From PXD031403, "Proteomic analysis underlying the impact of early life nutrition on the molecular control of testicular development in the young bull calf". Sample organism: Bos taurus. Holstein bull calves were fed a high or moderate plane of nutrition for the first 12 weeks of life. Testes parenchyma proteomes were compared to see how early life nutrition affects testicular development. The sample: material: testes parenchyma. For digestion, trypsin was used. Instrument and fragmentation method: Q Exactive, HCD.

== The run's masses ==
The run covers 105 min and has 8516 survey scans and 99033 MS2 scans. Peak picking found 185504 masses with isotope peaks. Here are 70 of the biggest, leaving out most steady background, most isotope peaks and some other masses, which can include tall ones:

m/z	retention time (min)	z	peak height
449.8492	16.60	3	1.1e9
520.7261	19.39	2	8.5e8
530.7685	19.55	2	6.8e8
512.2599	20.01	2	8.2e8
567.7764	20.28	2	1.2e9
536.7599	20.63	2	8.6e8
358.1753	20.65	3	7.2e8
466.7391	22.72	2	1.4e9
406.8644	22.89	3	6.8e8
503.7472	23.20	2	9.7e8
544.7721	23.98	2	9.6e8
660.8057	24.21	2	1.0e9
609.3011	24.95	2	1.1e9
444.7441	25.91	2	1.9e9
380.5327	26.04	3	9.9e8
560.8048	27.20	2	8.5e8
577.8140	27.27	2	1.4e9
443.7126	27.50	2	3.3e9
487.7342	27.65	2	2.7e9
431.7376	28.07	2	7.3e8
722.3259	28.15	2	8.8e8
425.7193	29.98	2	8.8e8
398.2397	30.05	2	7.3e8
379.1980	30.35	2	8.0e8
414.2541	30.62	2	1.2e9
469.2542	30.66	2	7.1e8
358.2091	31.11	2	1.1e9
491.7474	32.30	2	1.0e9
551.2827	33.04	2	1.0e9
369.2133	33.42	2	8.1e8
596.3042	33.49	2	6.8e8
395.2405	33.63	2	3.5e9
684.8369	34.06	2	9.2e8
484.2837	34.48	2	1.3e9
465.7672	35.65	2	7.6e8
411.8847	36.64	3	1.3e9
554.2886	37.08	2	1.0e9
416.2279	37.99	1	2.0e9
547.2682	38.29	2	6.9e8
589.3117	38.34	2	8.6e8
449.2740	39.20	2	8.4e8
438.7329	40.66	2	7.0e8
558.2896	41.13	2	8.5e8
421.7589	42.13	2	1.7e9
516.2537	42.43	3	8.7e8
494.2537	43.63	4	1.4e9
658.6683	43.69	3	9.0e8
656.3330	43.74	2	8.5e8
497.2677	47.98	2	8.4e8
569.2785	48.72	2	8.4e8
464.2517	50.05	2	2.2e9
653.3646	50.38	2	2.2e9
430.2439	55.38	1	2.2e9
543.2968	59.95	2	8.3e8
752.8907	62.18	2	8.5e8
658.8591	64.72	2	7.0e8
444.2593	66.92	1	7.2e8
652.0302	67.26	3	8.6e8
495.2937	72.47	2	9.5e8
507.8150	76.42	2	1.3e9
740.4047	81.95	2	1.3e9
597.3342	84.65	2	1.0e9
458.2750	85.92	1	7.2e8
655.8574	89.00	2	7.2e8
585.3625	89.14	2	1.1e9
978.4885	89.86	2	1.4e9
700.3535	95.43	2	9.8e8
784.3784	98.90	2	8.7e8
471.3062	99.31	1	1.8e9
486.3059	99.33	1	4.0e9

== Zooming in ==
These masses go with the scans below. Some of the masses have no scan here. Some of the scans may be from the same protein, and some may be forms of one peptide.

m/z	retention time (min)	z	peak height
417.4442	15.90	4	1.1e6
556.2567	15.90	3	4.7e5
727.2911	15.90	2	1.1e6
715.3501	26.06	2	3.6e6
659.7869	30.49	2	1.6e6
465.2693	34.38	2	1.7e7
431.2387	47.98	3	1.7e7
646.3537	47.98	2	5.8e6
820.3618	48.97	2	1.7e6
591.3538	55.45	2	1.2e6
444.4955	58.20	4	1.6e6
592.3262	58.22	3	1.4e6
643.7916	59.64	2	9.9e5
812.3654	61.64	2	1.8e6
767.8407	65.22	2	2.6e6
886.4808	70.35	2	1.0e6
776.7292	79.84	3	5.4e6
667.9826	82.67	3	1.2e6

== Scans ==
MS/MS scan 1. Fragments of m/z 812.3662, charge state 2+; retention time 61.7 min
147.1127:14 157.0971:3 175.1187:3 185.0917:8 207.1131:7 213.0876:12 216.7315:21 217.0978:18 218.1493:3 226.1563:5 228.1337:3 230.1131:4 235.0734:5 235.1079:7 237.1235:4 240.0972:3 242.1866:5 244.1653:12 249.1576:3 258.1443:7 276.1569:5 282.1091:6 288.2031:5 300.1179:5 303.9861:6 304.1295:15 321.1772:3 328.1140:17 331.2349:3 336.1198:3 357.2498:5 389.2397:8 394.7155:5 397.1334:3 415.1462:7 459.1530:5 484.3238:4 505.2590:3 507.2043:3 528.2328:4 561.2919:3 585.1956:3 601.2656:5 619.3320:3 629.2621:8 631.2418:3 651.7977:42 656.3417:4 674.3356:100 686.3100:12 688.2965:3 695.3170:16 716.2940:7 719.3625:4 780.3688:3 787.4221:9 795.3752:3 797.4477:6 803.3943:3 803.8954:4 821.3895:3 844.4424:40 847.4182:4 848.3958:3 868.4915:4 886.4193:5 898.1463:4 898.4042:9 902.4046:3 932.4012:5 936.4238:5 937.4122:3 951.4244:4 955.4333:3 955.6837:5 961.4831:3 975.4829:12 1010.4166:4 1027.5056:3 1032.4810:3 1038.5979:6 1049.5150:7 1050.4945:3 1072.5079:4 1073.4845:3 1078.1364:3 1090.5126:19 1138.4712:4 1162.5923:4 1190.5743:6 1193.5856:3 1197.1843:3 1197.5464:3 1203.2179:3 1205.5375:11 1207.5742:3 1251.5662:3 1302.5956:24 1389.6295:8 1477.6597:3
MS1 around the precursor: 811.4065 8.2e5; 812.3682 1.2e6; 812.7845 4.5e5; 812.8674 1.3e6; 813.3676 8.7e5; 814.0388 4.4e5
Leading candidate: FSSPDDMGLP(ox)GDLEK
Estimated confidence: high, 99%
Not ruled out: nothing close
Protein: Transport and Golgi organization protein 1 homolog (MIA3, Q0VC16)
Marked peaks: 147.1127 (y1) | 157.0971 (internal SP-CO) | 185.0917 (internal SP) | 207.1131 (a2) | 213.0876 (internal PD) | 217.0978 (b2-H2O) | 235.1079 (b2) | 258.1443 (y2-H2O) | 276.1569 (y2) | 282.1091 (internal SPD-H2O) | 300.1179 (internal SPD) | 304.1295 (b3-H2O) | 328.1140 (internal PDD) | 389.2397 (y3) | 415.1462 (internal SPDD) | 459.1530 (internal PDDM) | 528.2328 (internal P(ox)GDLE) | 561.2919 (y5) | 629.2621 (internal PDDMGL) | 631.2418 (b6-H2O) | 651.7977 (y12²⁺) | 674.3356 (y6) | 686.3100 (y13-H2O²⁺) | 695.3170 (y13²⁺) | 787.4221 (y7) | 844.4424 (y8) | 975.4829 (y9) | 1072.5079 (y10-H2O) | 1073.4845 (y10-NH3) | 1090.5126 (y10) | 1205.5375 (y11) | 1302.5956 (y12) | 1389.6295 (y13)

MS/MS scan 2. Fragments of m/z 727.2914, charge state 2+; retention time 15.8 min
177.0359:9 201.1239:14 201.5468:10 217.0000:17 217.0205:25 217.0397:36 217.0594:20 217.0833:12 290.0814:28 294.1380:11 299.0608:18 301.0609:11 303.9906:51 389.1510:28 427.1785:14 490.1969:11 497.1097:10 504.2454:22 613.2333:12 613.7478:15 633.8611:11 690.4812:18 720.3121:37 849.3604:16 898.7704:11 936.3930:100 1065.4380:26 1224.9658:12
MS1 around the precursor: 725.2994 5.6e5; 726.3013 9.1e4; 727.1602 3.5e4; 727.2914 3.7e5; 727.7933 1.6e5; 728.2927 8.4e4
Leading candidate: LDC(cam)ESESEDQNK
Estimated confidence: high, 99%
Not ruled out: nothing close
Protein: Transport and Golgi organization protein 1 homolog (MIA3, Q0VC16)
Marked peaks: 201.1239 (a2) | 217.0833 (internal ES) | 290.0814 (internal C(cam)E) | 389.1510 (b3) | 504.2454 (y4) | 613.2333 (y10²⁺) | 720.3121 (y6) | 849.3604 (y7) | 936.3930 (y8) | 1065.4380 (y9)

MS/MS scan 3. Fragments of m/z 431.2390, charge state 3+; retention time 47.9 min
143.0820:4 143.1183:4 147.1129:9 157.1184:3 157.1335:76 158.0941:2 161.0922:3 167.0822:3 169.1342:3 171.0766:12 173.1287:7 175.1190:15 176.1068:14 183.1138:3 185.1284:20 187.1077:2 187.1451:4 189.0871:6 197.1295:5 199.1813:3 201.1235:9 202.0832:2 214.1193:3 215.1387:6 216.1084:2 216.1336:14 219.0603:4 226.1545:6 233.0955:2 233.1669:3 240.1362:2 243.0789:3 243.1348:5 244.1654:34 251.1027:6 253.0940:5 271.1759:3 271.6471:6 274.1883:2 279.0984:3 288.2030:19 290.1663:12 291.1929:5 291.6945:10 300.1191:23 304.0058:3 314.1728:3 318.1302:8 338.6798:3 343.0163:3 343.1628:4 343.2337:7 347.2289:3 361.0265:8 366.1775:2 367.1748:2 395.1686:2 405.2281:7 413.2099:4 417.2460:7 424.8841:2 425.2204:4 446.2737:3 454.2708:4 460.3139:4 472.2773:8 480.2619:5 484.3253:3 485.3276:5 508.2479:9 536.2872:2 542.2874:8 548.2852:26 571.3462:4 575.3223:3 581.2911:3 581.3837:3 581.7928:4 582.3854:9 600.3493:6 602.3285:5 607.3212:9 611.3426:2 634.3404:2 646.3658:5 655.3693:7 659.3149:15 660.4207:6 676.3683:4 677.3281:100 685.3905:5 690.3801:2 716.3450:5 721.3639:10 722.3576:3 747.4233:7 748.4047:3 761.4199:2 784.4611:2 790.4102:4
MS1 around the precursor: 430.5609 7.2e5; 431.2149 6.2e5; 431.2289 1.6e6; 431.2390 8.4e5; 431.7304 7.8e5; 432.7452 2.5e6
Leading candidate: AADHLVNVEVPK
Estimated confidence: high, 99%
Not ruled out: nothing close
Protein: Transport and Golgi organization protein 1 homolog (MIA3, Q0VC16)
Marked peaks: 143.0820 (b2) | 147.1129 (y1) | 226.1545 (y2-H2O) | 244.1654 (y2) | 343.2337 (y3) | 367.1748 (a4) | 395.1686 (b4) | 454.2708 (y4-H2O) | 472.2773 (y4) | 508.2479 (b5) | 571.3462 (y5) | 575.3223 (y10²⁺) | 602.3285 (y11-NH3²⁺) | 607.3212 (b6) | 685.3905 (y6) | 721.3639 (b7) | 784.4611 (y7)

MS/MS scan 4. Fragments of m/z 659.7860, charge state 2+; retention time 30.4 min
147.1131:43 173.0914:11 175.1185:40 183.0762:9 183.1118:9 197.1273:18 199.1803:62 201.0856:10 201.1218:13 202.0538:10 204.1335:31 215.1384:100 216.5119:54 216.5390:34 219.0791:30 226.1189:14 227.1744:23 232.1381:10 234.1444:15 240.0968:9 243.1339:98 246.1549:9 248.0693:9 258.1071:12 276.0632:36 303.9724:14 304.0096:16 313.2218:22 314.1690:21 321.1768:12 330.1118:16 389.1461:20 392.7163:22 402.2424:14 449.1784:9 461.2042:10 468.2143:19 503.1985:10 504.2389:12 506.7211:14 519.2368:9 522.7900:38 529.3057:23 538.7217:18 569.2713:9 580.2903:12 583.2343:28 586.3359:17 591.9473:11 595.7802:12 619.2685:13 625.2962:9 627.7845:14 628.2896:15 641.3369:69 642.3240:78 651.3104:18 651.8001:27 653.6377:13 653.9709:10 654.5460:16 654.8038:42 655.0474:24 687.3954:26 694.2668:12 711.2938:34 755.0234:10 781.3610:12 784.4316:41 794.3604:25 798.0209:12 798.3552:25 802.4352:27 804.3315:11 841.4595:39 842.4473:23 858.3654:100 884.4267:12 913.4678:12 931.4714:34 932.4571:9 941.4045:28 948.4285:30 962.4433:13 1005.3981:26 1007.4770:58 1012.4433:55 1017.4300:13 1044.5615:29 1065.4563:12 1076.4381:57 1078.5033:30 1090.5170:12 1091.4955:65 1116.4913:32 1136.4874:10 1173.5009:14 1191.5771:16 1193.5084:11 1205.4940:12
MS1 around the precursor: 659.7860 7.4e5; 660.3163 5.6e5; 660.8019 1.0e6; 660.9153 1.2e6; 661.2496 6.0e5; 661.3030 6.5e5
Leading candidate: LEAM(ox)FQDM(ox)SSK
Estimated confidence: high, 99%
Not ruled out: nothing close
Protein: Transport and Golgi organization protein 1 homolog (MIA3, Q0VC16)
Marked peaks: 147.1131 (y1) | 215.1384 (a2) | 234.1444 (y2) | 243.1339 (b2) | 314.1690 (b3) | 321.1768 (y3) | 461.2042 (b4) | 468.2143 (y4) | 503.1985 (y8²⁺) | 506.7211 (y9-CH4SO²⁺) | 519.2368 (y5-CH4SO) | 538.7217 (y9²⁺) | 583.2343 (y5) | 627.7845 (p-CH4SO²⁺) | 628.2896 (p-CH4SO²⁺+i) | 694.2668 (y6-NH3) | 711.2938 (y6) | 858.3654 (y7) | 941.4045 (y8-CH4SO) | 1005.3981 (y8) | 1012.4433 (y9-CH4SO) | 1076.4381 (y9) | 1205.4940 (y10)

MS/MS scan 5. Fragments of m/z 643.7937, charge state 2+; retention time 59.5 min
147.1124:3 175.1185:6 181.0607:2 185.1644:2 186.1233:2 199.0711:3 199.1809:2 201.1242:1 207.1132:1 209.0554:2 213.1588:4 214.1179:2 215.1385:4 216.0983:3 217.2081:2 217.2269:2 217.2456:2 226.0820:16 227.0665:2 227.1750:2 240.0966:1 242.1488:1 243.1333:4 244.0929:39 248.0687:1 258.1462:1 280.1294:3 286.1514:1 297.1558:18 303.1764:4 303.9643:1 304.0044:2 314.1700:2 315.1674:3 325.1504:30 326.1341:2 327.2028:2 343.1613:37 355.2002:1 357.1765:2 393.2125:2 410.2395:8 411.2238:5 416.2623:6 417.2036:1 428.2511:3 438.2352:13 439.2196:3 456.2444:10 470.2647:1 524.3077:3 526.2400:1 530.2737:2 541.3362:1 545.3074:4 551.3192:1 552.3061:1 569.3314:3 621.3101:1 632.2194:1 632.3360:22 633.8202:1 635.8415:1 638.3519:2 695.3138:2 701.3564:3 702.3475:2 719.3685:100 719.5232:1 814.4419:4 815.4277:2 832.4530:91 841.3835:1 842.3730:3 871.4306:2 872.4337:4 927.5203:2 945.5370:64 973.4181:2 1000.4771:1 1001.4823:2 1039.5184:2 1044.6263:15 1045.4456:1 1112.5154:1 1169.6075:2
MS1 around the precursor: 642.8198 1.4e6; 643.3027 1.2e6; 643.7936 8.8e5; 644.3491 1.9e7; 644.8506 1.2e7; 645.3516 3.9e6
Relative to scan 4, this peptide measures about 31.98 Da lighter. Recurring here: that scan's b2, b3 and y1. Shifted by that mass: scan 4's y8 to 973.4181.
Leading candidate: LEAMFQDMSSK
Estimated confidence: fairly high, 90%
Not ruled out: nothing close
Protein: Transport and Golgi organization protein 1 homolog (MIA3, Q0VC16)
Marked peaks: 147.1124 (y1) | 215.1385 (a2) | 243.1333 (b2) | 314.1700 (b3) | 695.3138 (y6) | 842.3730 (y7) | 973.4181 (y8)

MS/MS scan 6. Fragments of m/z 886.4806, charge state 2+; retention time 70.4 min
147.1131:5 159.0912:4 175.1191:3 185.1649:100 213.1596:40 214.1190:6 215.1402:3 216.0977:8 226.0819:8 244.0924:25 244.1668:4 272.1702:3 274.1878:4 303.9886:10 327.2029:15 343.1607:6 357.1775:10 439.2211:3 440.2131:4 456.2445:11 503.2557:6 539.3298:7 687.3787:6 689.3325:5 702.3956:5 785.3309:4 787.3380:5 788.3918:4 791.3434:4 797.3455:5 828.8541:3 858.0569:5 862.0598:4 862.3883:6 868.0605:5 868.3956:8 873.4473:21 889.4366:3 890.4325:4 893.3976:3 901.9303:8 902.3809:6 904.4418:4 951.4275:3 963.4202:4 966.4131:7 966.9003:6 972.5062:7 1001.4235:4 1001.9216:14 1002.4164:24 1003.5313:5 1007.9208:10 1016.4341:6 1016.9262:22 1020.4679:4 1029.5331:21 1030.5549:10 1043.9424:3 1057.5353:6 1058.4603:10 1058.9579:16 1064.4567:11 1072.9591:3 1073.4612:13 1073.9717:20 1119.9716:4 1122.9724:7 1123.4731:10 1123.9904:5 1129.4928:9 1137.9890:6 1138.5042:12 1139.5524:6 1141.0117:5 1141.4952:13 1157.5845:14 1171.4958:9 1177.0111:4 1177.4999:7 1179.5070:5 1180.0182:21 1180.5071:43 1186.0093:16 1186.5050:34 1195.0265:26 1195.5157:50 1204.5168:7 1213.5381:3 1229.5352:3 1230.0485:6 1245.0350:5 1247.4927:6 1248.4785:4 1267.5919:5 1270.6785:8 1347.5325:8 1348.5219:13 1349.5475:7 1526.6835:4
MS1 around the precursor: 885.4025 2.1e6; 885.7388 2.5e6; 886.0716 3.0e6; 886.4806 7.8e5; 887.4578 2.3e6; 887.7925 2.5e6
Leading candidate: LVTSTLQGVGELAGSSPR
Estimated confidence: high, 99%
Not ruled out: nothing close
Protein: Sialoadhesin (SIGLEC1, E1BGL8)
Marked peaks: 175.1191 (y1) | 185.1649 (a2) | 213.1596 (b2) | 214.1190 (internal GVG) | 216.0977 (internal AGS) | 272.1702 (y2) | 343.1607 (internal GVGE) | 503.2557 (y5) | 687.3787 (y7) | 873.4473 (y9) | 972.5062 (y10) | 1029.5331 (y11) | 1157.5845 (y12) | 1270.6785 (y13)

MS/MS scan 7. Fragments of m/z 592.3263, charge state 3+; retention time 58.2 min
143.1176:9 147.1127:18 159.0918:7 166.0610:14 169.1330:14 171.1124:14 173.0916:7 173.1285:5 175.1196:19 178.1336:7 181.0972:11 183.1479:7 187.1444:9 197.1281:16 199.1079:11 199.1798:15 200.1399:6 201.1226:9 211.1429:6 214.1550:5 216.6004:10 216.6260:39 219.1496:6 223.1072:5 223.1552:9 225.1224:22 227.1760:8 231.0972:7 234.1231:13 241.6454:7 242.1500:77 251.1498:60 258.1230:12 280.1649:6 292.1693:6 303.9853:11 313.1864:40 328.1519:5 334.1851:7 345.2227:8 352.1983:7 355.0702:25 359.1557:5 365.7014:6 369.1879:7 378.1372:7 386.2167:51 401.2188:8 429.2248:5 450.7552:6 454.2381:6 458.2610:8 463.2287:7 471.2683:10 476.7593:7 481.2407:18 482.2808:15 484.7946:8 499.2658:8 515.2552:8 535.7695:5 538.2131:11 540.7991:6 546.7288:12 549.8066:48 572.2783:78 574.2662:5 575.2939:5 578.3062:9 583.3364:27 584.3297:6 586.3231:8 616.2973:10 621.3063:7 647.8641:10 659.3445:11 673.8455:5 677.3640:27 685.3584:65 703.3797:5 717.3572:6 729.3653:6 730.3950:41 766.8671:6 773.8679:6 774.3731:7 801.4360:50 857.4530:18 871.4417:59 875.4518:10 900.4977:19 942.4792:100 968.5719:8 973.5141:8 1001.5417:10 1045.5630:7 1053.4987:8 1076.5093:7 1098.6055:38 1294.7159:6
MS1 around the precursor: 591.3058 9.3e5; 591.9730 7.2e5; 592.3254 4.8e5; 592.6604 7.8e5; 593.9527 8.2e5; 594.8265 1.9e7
Leading candidate: LHTEPVPTVAFTHVAR
Estimated confidence: high, 99%
Not ruled out: nothing close
Protein: Sialoadhesin (SIGLEC1, E1BGL8)
Marked peaks: 175.1196 (y1) | 223.1552 (a2) | 241.6454 (y4²⁺) | 251.1498 (b2) | 292.1693 (y5²⁺) | 328.1519 (internal TEP) | 334.1851 (b3-H2O) | 345.2227 (y3) | 352.1983 (b3) | 365.7014 (y6²⁺) | 401.2188 (y7²⁺) | 429.2248 (b8-H2O²⁺) | 450.7552 (y8²⁺) | 463.2287 (b4-H2O) | 481.2407 (b4) | 482.2808 (y4) | 540.7991 (y10-H2O²⁺) | 549.8066 (y10²⁺) | 583.3364 (y5) | 586.3231 (p-H2O³⁺) | 647.8641 (y12²⁺) | 659.3445 (b6-H2O) | 677.3640 (b6) | 703.3797 (y13-H2O²⁺) | 730.3950 (y6) | 801.4360 (y7) | 857.4530 (b8-H2O) | 875.4518 (b8) | 900.4977 (y8) | 1001.5417 (y9) | 1045.5630 (b10) | 1098.6055 (y10) | 1294.7159 (y12)

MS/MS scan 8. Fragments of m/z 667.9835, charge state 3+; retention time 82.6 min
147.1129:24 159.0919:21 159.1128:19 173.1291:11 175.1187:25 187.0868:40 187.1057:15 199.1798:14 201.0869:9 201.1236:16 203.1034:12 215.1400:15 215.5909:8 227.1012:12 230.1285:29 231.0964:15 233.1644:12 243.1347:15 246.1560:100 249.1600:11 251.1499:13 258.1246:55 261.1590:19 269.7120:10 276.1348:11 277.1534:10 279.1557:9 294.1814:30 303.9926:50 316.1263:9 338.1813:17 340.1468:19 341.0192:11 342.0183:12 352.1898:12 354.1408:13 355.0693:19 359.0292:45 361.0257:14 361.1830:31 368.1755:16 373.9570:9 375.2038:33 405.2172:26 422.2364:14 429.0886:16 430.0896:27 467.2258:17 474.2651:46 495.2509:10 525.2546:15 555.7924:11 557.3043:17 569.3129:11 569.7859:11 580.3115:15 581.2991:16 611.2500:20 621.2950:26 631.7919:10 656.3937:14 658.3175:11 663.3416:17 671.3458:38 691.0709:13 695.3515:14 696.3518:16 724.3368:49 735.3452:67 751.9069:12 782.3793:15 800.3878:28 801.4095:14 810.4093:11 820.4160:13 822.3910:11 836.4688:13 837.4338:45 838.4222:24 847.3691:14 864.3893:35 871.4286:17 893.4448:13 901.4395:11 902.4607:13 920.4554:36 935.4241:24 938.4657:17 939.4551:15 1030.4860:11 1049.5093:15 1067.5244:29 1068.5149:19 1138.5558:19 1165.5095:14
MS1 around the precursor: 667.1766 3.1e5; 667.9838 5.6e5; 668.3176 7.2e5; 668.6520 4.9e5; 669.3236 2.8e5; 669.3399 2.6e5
Leading candidate: AWESHILTEAENM(ox)LDAR
Estimated confidence: high, 99%
Not ruled out: nothing close
Protein: Transport and Golgi organization protein 1 homolog (MIA3, Q0VC16)
Marked peaks: 159.0919 (immonium W) | 175.1187 (y1) | 201.0869 (internal EA) | 203.1034 (internal TE-CO) | 215.1400 (internal LT) | 230.1285 (a2) | 231.0964 (internal TE) | 246.1560 (y2) | 251.1499 (internal HI) | 258.1246 (b2) | 316.1263 (internal WE) | 338.1813 (internal SHI) | 354.1408 (internal ESH) | 361.1830 (y3) | 368.1755 (y6²⁺) | 467.2258 (internal ESHI) | 474.2651 (y4) | 525.2546 (b9-H2O²⁺) | 557.3043 (y5-CH4SO) | 569.7859 (b10²⁺) | 611.2500 (b5) | 621.2950 (y5) | 671.3458 (y6-CH4SO) | 696.3518 (y12²⁺) | 724.3368 (b6) | 735.3452 (y6) | 800.3878 (y7-CH4SO) | 837.4338 (b7) | 847.3691 (y7-NH3) | 864.3893 (y7) | 871.4286 (y8-CH4SO) | 920.4554 (b8-H2O) | 935.4241 (y8) | 938.4657 (b8) | 1049.5093 (b9-H2O) | 1067.5244 (b9) | 1138.5558 (b10) | 1165.5095 (y10)

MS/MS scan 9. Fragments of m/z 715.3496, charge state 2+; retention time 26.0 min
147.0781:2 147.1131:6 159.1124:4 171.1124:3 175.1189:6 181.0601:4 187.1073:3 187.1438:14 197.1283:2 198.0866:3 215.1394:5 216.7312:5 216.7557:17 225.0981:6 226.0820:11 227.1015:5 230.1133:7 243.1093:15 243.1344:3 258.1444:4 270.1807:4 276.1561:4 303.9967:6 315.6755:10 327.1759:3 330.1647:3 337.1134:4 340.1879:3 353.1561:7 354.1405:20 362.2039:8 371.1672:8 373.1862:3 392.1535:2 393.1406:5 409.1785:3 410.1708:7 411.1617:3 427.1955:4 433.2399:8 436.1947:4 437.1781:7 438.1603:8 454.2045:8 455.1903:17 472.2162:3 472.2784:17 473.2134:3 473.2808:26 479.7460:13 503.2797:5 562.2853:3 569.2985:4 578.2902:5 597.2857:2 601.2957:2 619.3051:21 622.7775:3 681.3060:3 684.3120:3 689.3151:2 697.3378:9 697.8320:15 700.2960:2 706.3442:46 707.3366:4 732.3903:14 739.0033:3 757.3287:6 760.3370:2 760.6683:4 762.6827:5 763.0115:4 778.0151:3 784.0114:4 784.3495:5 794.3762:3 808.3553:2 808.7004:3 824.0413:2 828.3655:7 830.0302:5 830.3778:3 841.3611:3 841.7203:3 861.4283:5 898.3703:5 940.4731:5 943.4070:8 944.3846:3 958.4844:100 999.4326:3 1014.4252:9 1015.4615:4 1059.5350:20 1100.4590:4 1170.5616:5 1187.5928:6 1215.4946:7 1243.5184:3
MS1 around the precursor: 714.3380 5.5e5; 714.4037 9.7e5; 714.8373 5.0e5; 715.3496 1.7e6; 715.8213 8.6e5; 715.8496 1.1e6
Leading candidate: QNQTPELGEASQK
Estimated confidence: high, 99%
Not ruled out: nothing close
Protein: Transport and Golgi organization protein 1 homolog (MIA3, Q0VC16)
Marked peaks: 147.1131 (y1) | 171.1124 (internal LG) | 215.1394 (internal EL-CO) | 225.0981 (b2-H2O) | 226.0820 (b2-NH3) | 227.1015 (internal PE) | 230.1133 (internal QT) | 243.1093 (b2) | 243.1344 (internal EL) | 258.1444 (y2-NH3) | 340.1879 (internal PEL) | 353.1561 (b3-H2O) | 354.1405 (b3-NH3) | 362.2039 (y3) | 371.1672 (b3) | 433.2399 (y4) | 454.2045 (b4-H2O) | 455.1903 (b4-NH3) | 472.2162 (b4) | 479.7460 (y9²⁺) | 562.2853 (y5) | 597.2857 (internal PELGEA) | 601.2957 (y6-H2O) | 619.3051 (y6) | 706.3442 (p-H2O²⁺) | 732.3903 (y7) | 794.3762 (b7-NH3) | 861.4283 (y8) | 940.4731 (y9-H2O) | 958.4844 (y9) | 1059.5350 (y10) | 1170.5616 (y11-NH3) | 1187.5928 (y11)

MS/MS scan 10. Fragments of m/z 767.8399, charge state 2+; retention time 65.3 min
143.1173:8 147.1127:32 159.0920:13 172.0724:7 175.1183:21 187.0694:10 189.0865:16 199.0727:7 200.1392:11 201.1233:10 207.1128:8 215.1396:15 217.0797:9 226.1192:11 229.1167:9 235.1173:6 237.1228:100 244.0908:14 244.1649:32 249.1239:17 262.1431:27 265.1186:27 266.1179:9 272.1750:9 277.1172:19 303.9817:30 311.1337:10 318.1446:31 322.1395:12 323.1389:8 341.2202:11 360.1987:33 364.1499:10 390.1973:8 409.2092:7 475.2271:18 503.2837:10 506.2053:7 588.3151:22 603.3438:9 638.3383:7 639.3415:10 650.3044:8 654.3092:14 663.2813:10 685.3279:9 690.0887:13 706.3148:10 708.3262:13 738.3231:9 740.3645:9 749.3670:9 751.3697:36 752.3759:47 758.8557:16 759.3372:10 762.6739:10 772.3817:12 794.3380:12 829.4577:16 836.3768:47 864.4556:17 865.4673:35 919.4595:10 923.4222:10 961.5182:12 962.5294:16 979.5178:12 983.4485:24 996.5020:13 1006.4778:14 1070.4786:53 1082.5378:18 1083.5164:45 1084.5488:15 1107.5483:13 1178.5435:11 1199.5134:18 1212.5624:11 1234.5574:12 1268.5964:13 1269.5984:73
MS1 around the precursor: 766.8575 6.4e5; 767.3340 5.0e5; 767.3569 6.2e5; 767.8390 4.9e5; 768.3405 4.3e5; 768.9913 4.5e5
Leading candidate: TSFESFGEM(ox)LQDK
Estimated confidence: high, 99%
Not ruled out: nothing close
Protein: Transport and Golgi organization protein 1 homolog (MIA3, Q0VC16)
Marked peaks: 147.1127 (y1) | 189.0865 (b2) | 262.1431 (y2) | 318.1446 (b3-H2O) | 390.1973 (y3) | 503.2837 (y4) | 772.3817 (y7-CH4SO) | 836.3768 (y7) | 983.4485 (y8) | 1006.4778 (y9-CH4SO) | 1070.4786 (y9) | 1199.5134 (y10)

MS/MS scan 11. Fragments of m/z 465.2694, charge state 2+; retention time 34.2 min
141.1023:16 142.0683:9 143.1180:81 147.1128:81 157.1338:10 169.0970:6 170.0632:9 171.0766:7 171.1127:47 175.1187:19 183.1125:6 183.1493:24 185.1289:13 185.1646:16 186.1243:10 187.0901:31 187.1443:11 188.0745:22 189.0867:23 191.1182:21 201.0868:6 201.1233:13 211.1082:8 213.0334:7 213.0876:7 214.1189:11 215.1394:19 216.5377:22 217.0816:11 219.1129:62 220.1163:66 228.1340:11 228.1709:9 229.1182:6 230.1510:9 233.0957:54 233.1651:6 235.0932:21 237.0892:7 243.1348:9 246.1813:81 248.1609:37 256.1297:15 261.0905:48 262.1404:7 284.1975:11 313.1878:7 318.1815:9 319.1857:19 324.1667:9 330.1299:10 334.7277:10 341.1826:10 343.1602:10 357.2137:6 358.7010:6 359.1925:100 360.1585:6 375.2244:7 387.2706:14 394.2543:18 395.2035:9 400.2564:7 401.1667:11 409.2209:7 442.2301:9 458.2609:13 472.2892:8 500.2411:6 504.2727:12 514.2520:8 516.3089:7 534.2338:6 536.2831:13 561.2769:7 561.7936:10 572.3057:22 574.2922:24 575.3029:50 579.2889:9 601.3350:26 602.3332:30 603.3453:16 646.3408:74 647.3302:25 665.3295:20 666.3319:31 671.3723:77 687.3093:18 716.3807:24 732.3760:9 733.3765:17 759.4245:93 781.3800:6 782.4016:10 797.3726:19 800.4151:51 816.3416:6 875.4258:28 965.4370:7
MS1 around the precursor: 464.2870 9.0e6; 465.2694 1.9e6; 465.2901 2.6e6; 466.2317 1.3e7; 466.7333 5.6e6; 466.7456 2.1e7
Leading candidate: AVLAAEEVK
Estimated confidence: high, 99%
Not ruled out: nothing close
Protein: Transport and Golgi organization protein 1 homolog (MIA3, Q0VC16)
Marked peaks: 143.1180 (a2) | 147.1128 (y1) | 171.1127 (b2) | 228.1709 (y2-H2O) | 246.1813 (y2) | 284.1975 (b3) | 330.1299 (internal AEE) | 357.2137 (y3-H2O) | 375.2244 (y3) | 401.1667 (internal AAEE) | 575.3029 (y5) | 646.3408 (y6) | 759.4245 (y7)
Apparently also in the isolation window: MEVNVPDK, 2+, precursor 466.23. Ions: 261.0905 (b2) | 262.1404 (y2) | 359.1925 (y3) | 360.1585 (b3) | 458.2609 (y4) | 572.3057 (y5) | 671.3723 (y6) | 800.4151 (y7)

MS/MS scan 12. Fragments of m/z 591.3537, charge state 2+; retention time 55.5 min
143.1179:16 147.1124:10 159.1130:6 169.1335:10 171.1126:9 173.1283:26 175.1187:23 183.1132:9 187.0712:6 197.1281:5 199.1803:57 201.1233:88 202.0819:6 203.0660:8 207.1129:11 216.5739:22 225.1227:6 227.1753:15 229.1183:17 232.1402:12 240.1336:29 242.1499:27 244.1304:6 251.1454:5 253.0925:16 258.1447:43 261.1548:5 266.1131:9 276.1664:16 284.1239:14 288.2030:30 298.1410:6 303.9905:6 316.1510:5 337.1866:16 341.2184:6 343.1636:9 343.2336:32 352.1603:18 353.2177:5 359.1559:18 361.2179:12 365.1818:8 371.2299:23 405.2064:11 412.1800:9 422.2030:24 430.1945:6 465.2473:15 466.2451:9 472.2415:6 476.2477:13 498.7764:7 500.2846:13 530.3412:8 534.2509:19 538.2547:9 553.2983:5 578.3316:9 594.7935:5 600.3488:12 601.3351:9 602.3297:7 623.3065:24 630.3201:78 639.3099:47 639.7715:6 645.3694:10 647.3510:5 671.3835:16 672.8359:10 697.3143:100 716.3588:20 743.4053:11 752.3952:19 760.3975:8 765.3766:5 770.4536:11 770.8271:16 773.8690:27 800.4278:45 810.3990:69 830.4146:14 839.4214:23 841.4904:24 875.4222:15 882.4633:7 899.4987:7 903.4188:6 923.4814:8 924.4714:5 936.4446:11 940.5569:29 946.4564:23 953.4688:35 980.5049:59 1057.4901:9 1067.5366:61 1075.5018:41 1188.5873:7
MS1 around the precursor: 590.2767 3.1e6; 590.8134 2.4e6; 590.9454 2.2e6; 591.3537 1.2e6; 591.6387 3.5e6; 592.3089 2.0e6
Leading candidate: LQVAVAPNTLR
Estimated confidence: fairly high, 90%
Not ruled out: nothing close
Protein: Sialoadhesin (SIGLEC1, E1BGL8)
Marked peaks: 175.1187 (y1) | 225.1227 (b2-NH3) | 242.1499 (b2) | 288.2030 (y2) | 341.2184 (b3) | 600.3488 (y5) | 671.3835 (y6) | 770.4536 (y7) | 841.4904 (y8) | 940.5569 (y9)
Apparently also in the isolation window: ISGLIYEETR, 2+, precursor 590.81. Ions: 201.1233 (b2) | 258.1447 (b3) | 276.1664 (y2) | 371.2299 (b4) | 405.2064 (y3) | 534.2509 (y4) | 697.3143 (y5) | 810.3990 (y6) | 923.4814 (y7) | 980.5049 (y8) | 1067.5366 (y9)

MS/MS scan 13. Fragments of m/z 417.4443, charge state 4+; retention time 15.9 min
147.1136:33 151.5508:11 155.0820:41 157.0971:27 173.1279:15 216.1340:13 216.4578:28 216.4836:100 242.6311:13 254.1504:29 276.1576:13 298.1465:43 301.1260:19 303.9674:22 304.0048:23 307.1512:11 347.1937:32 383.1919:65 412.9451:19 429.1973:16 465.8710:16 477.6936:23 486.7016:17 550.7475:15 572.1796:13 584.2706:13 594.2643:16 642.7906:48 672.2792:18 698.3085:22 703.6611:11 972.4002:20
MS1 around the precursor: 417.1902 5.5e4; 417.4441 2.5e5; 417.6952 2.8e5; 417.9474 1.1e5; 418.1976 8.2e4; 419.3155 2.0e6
Leading candidate: PGVEPSKEDDEHAEK
Estimated confidence: high, 99%
Not ruled out: nothing close
Protein: Transport and Golgi organization protein 1 homolog (MIA3, Q0VC16)
Marked peaks: 147.1136 (y1) | 155.0820 (b2) | 157.0971 (internal GV) | 216.1340 (internal SK) | 242.6311 (y4²⁺) | 254.1504 (b3) | 276.1576 (y2) | 298.1465 (y5-H2O²⁺) | 307.1512 (y5²⁺) | 347.1937 (y3) | 383.1919 (b4) | 412.9451 (p-H2O⁴⁺) | 477.6936 (y8-H2O²⁺) | 486.7016 (y8²⁺) | 550.7475 (y9²⁺) | 594.2643 (y10²⁺) | 642.7906 (y11²⁺) | 698.3085 (y12-H2O²⁺) | 972.4002 (y8)

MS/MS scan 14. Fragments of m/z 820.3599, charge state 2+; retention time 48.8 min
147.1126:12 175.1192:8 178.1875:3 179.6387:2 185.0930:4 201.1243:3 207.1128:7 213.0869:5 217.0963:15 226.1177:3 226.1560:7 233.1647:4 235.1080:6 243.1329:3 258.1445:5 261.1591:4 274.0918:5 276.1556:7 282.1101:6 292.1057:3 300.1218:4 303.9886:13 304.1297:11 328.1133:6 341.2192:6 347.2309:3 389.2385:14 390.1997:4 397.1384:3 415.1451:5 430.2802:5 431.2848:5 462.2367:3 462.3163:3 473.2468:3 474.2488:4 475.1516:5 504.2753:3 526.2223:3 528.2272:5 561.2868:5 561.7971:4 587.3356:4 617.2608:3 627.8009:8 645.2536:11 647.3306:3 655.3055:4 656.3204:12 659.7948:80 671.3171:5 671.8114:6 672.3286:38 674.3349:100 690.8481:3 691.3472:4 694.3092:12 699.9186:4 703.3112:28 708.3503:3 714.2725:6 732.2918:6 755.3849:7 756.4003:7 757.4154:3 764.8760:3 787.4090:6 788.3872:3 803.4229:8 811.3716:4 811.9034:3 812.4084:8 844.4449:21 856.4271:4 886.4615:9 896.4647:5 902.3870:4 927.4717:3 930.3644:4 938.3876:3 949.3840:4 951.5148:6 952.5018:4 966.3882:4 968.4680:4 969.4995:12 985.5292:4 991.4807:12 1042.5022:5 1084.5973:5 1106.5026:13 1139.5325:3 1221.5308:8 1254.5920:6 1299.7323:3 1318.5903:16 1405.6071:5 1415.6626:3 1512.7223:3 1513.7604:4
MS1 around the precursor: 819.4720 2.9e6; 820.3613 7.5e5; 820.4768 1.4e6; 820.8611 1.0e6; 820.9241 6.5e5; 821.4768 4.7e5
Relative to scan 1, the neutral mass is about 15.99 Da heavier. Recurring here: that scan's b2, y1, y2, y3, y5, y6 and y8. Moved by the same mass, divided by the ion's charge: scan 1's y9 to 991.4807, y10 to 1106.5026, y11 to 1221.5308, y12 to 1318.5903, y12²⁺ to 659.7948.
Leading candidate: FSSPDDM(ox)GLP(ox)GDLEK
Estimated confidence: fairly high, 90%
Not ruled out: nothing close
Protein: Transport and Golgi organization protein 1 homolog (MIA3, Q0VC16)
Marked peaks: 147.1126 (y1) | 185.0930 (internal SP) | 207.1128 (a2) | 213.0869 (internal PD) | 217.0963 (b2-H2O) | 235.1080 (b2) | 243.1329 (internal LE) | 258.1445 (y2-H2O) | 276.1556 (y2) | 304.1297 (b3-H2O) | 328.1133 (internal PDD) | 389.2385 (y3) | 415.1451 (internal SPDD) | 475.1516 (internal PDDM(ox)) | 528.2272 (internal P(ox)GDLE) | 561.2868 (y5) | 645.2536 (internal PDDM(ox)GL) | 656.3204 (y6-H2O) | 659.7948 (y12²⁺) | 674.3349 (y6) | 694.3092 (y13-H2O²⁺) | 703.3112 (y13²⁺) | 844.4449 (y8) | 902.3870 (b9-CH4SO) | 927.4717 (y9-CH4SO) | 938.3876 (a9) | 966.3882 (b9) | 991.4807 (y9) | 1042.5022 (y10-CH4SO) | 1106.5026 (y10) | 1221.5308 (y11) | 1254.5920 (y12-CH4SO) | 1318.5903 (y12) | 1405.6071 (y13)

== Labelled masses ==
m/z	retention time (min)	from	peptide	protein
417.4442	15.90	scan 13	PGVEPSKEDDEHAEK	MIA3
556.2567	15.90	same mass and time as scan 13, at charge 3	PGVEPSKEDDEHAEK	MIA3
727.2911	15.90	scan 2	LDC(cam)ESESEDQNK	MIA3
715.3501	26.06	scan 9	QNQTPELGEASQK	MIA3
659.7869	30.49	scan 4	LEAM(ox)FQDM(ox)SSK	MIA3
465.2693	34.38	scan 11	AVLAAEEVK	MIA3
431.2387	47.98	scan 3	AADHLVNVEVPK	MIA3
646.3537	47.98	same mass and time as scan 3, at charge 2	AADHLVNVEVPK	MIA3
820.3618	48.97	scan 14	FSSPDDM(ox)GLP(ox)GDLEK	MIA3
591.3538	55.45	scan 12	LQVAVAPNTLR	SIGLEC1
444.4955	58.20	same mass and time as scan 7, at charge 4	LHTEPVPTVAFTHVAR	SIGLEC1
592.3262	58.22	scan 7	LHTEPVPTVAFTHVAR	SIGLEC1
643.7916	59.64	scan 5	LEAMFQDMSSK	MIA3
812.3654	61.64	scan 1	FSSPDDMGLP(ox)GDLEK	MIA3
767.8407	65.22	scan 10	TSFESFGEM(ox)LQDK	MIA3
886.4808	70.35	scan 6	LVTSTLQGVGELAGSSPR	SIGLEC1
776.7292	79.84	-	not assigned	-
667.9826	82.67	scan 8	AWESHILTEAENM(ox)LDAR	MIA3

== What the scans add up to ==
- Scans 1, 2, 3, 4, 5, 8, 9, 10, 11, 13 and 14: 9 peptides of Transport and Golgi organization protein 1 homolog (MIA3, Q0VC16). These scans cover residues 225-237, 434-445, 631-645, 832-844, 868-882, 945-955, 978-994, 1412-1423 and 1556-1564 of its 1905 residues.
- Scans 6, 7 and 12: 3 peptides of Sialoadhesin (SIGLEC1, E1BGL8). These scans cover residues 1020-1048 and 1487-1502 of its 1713 residues.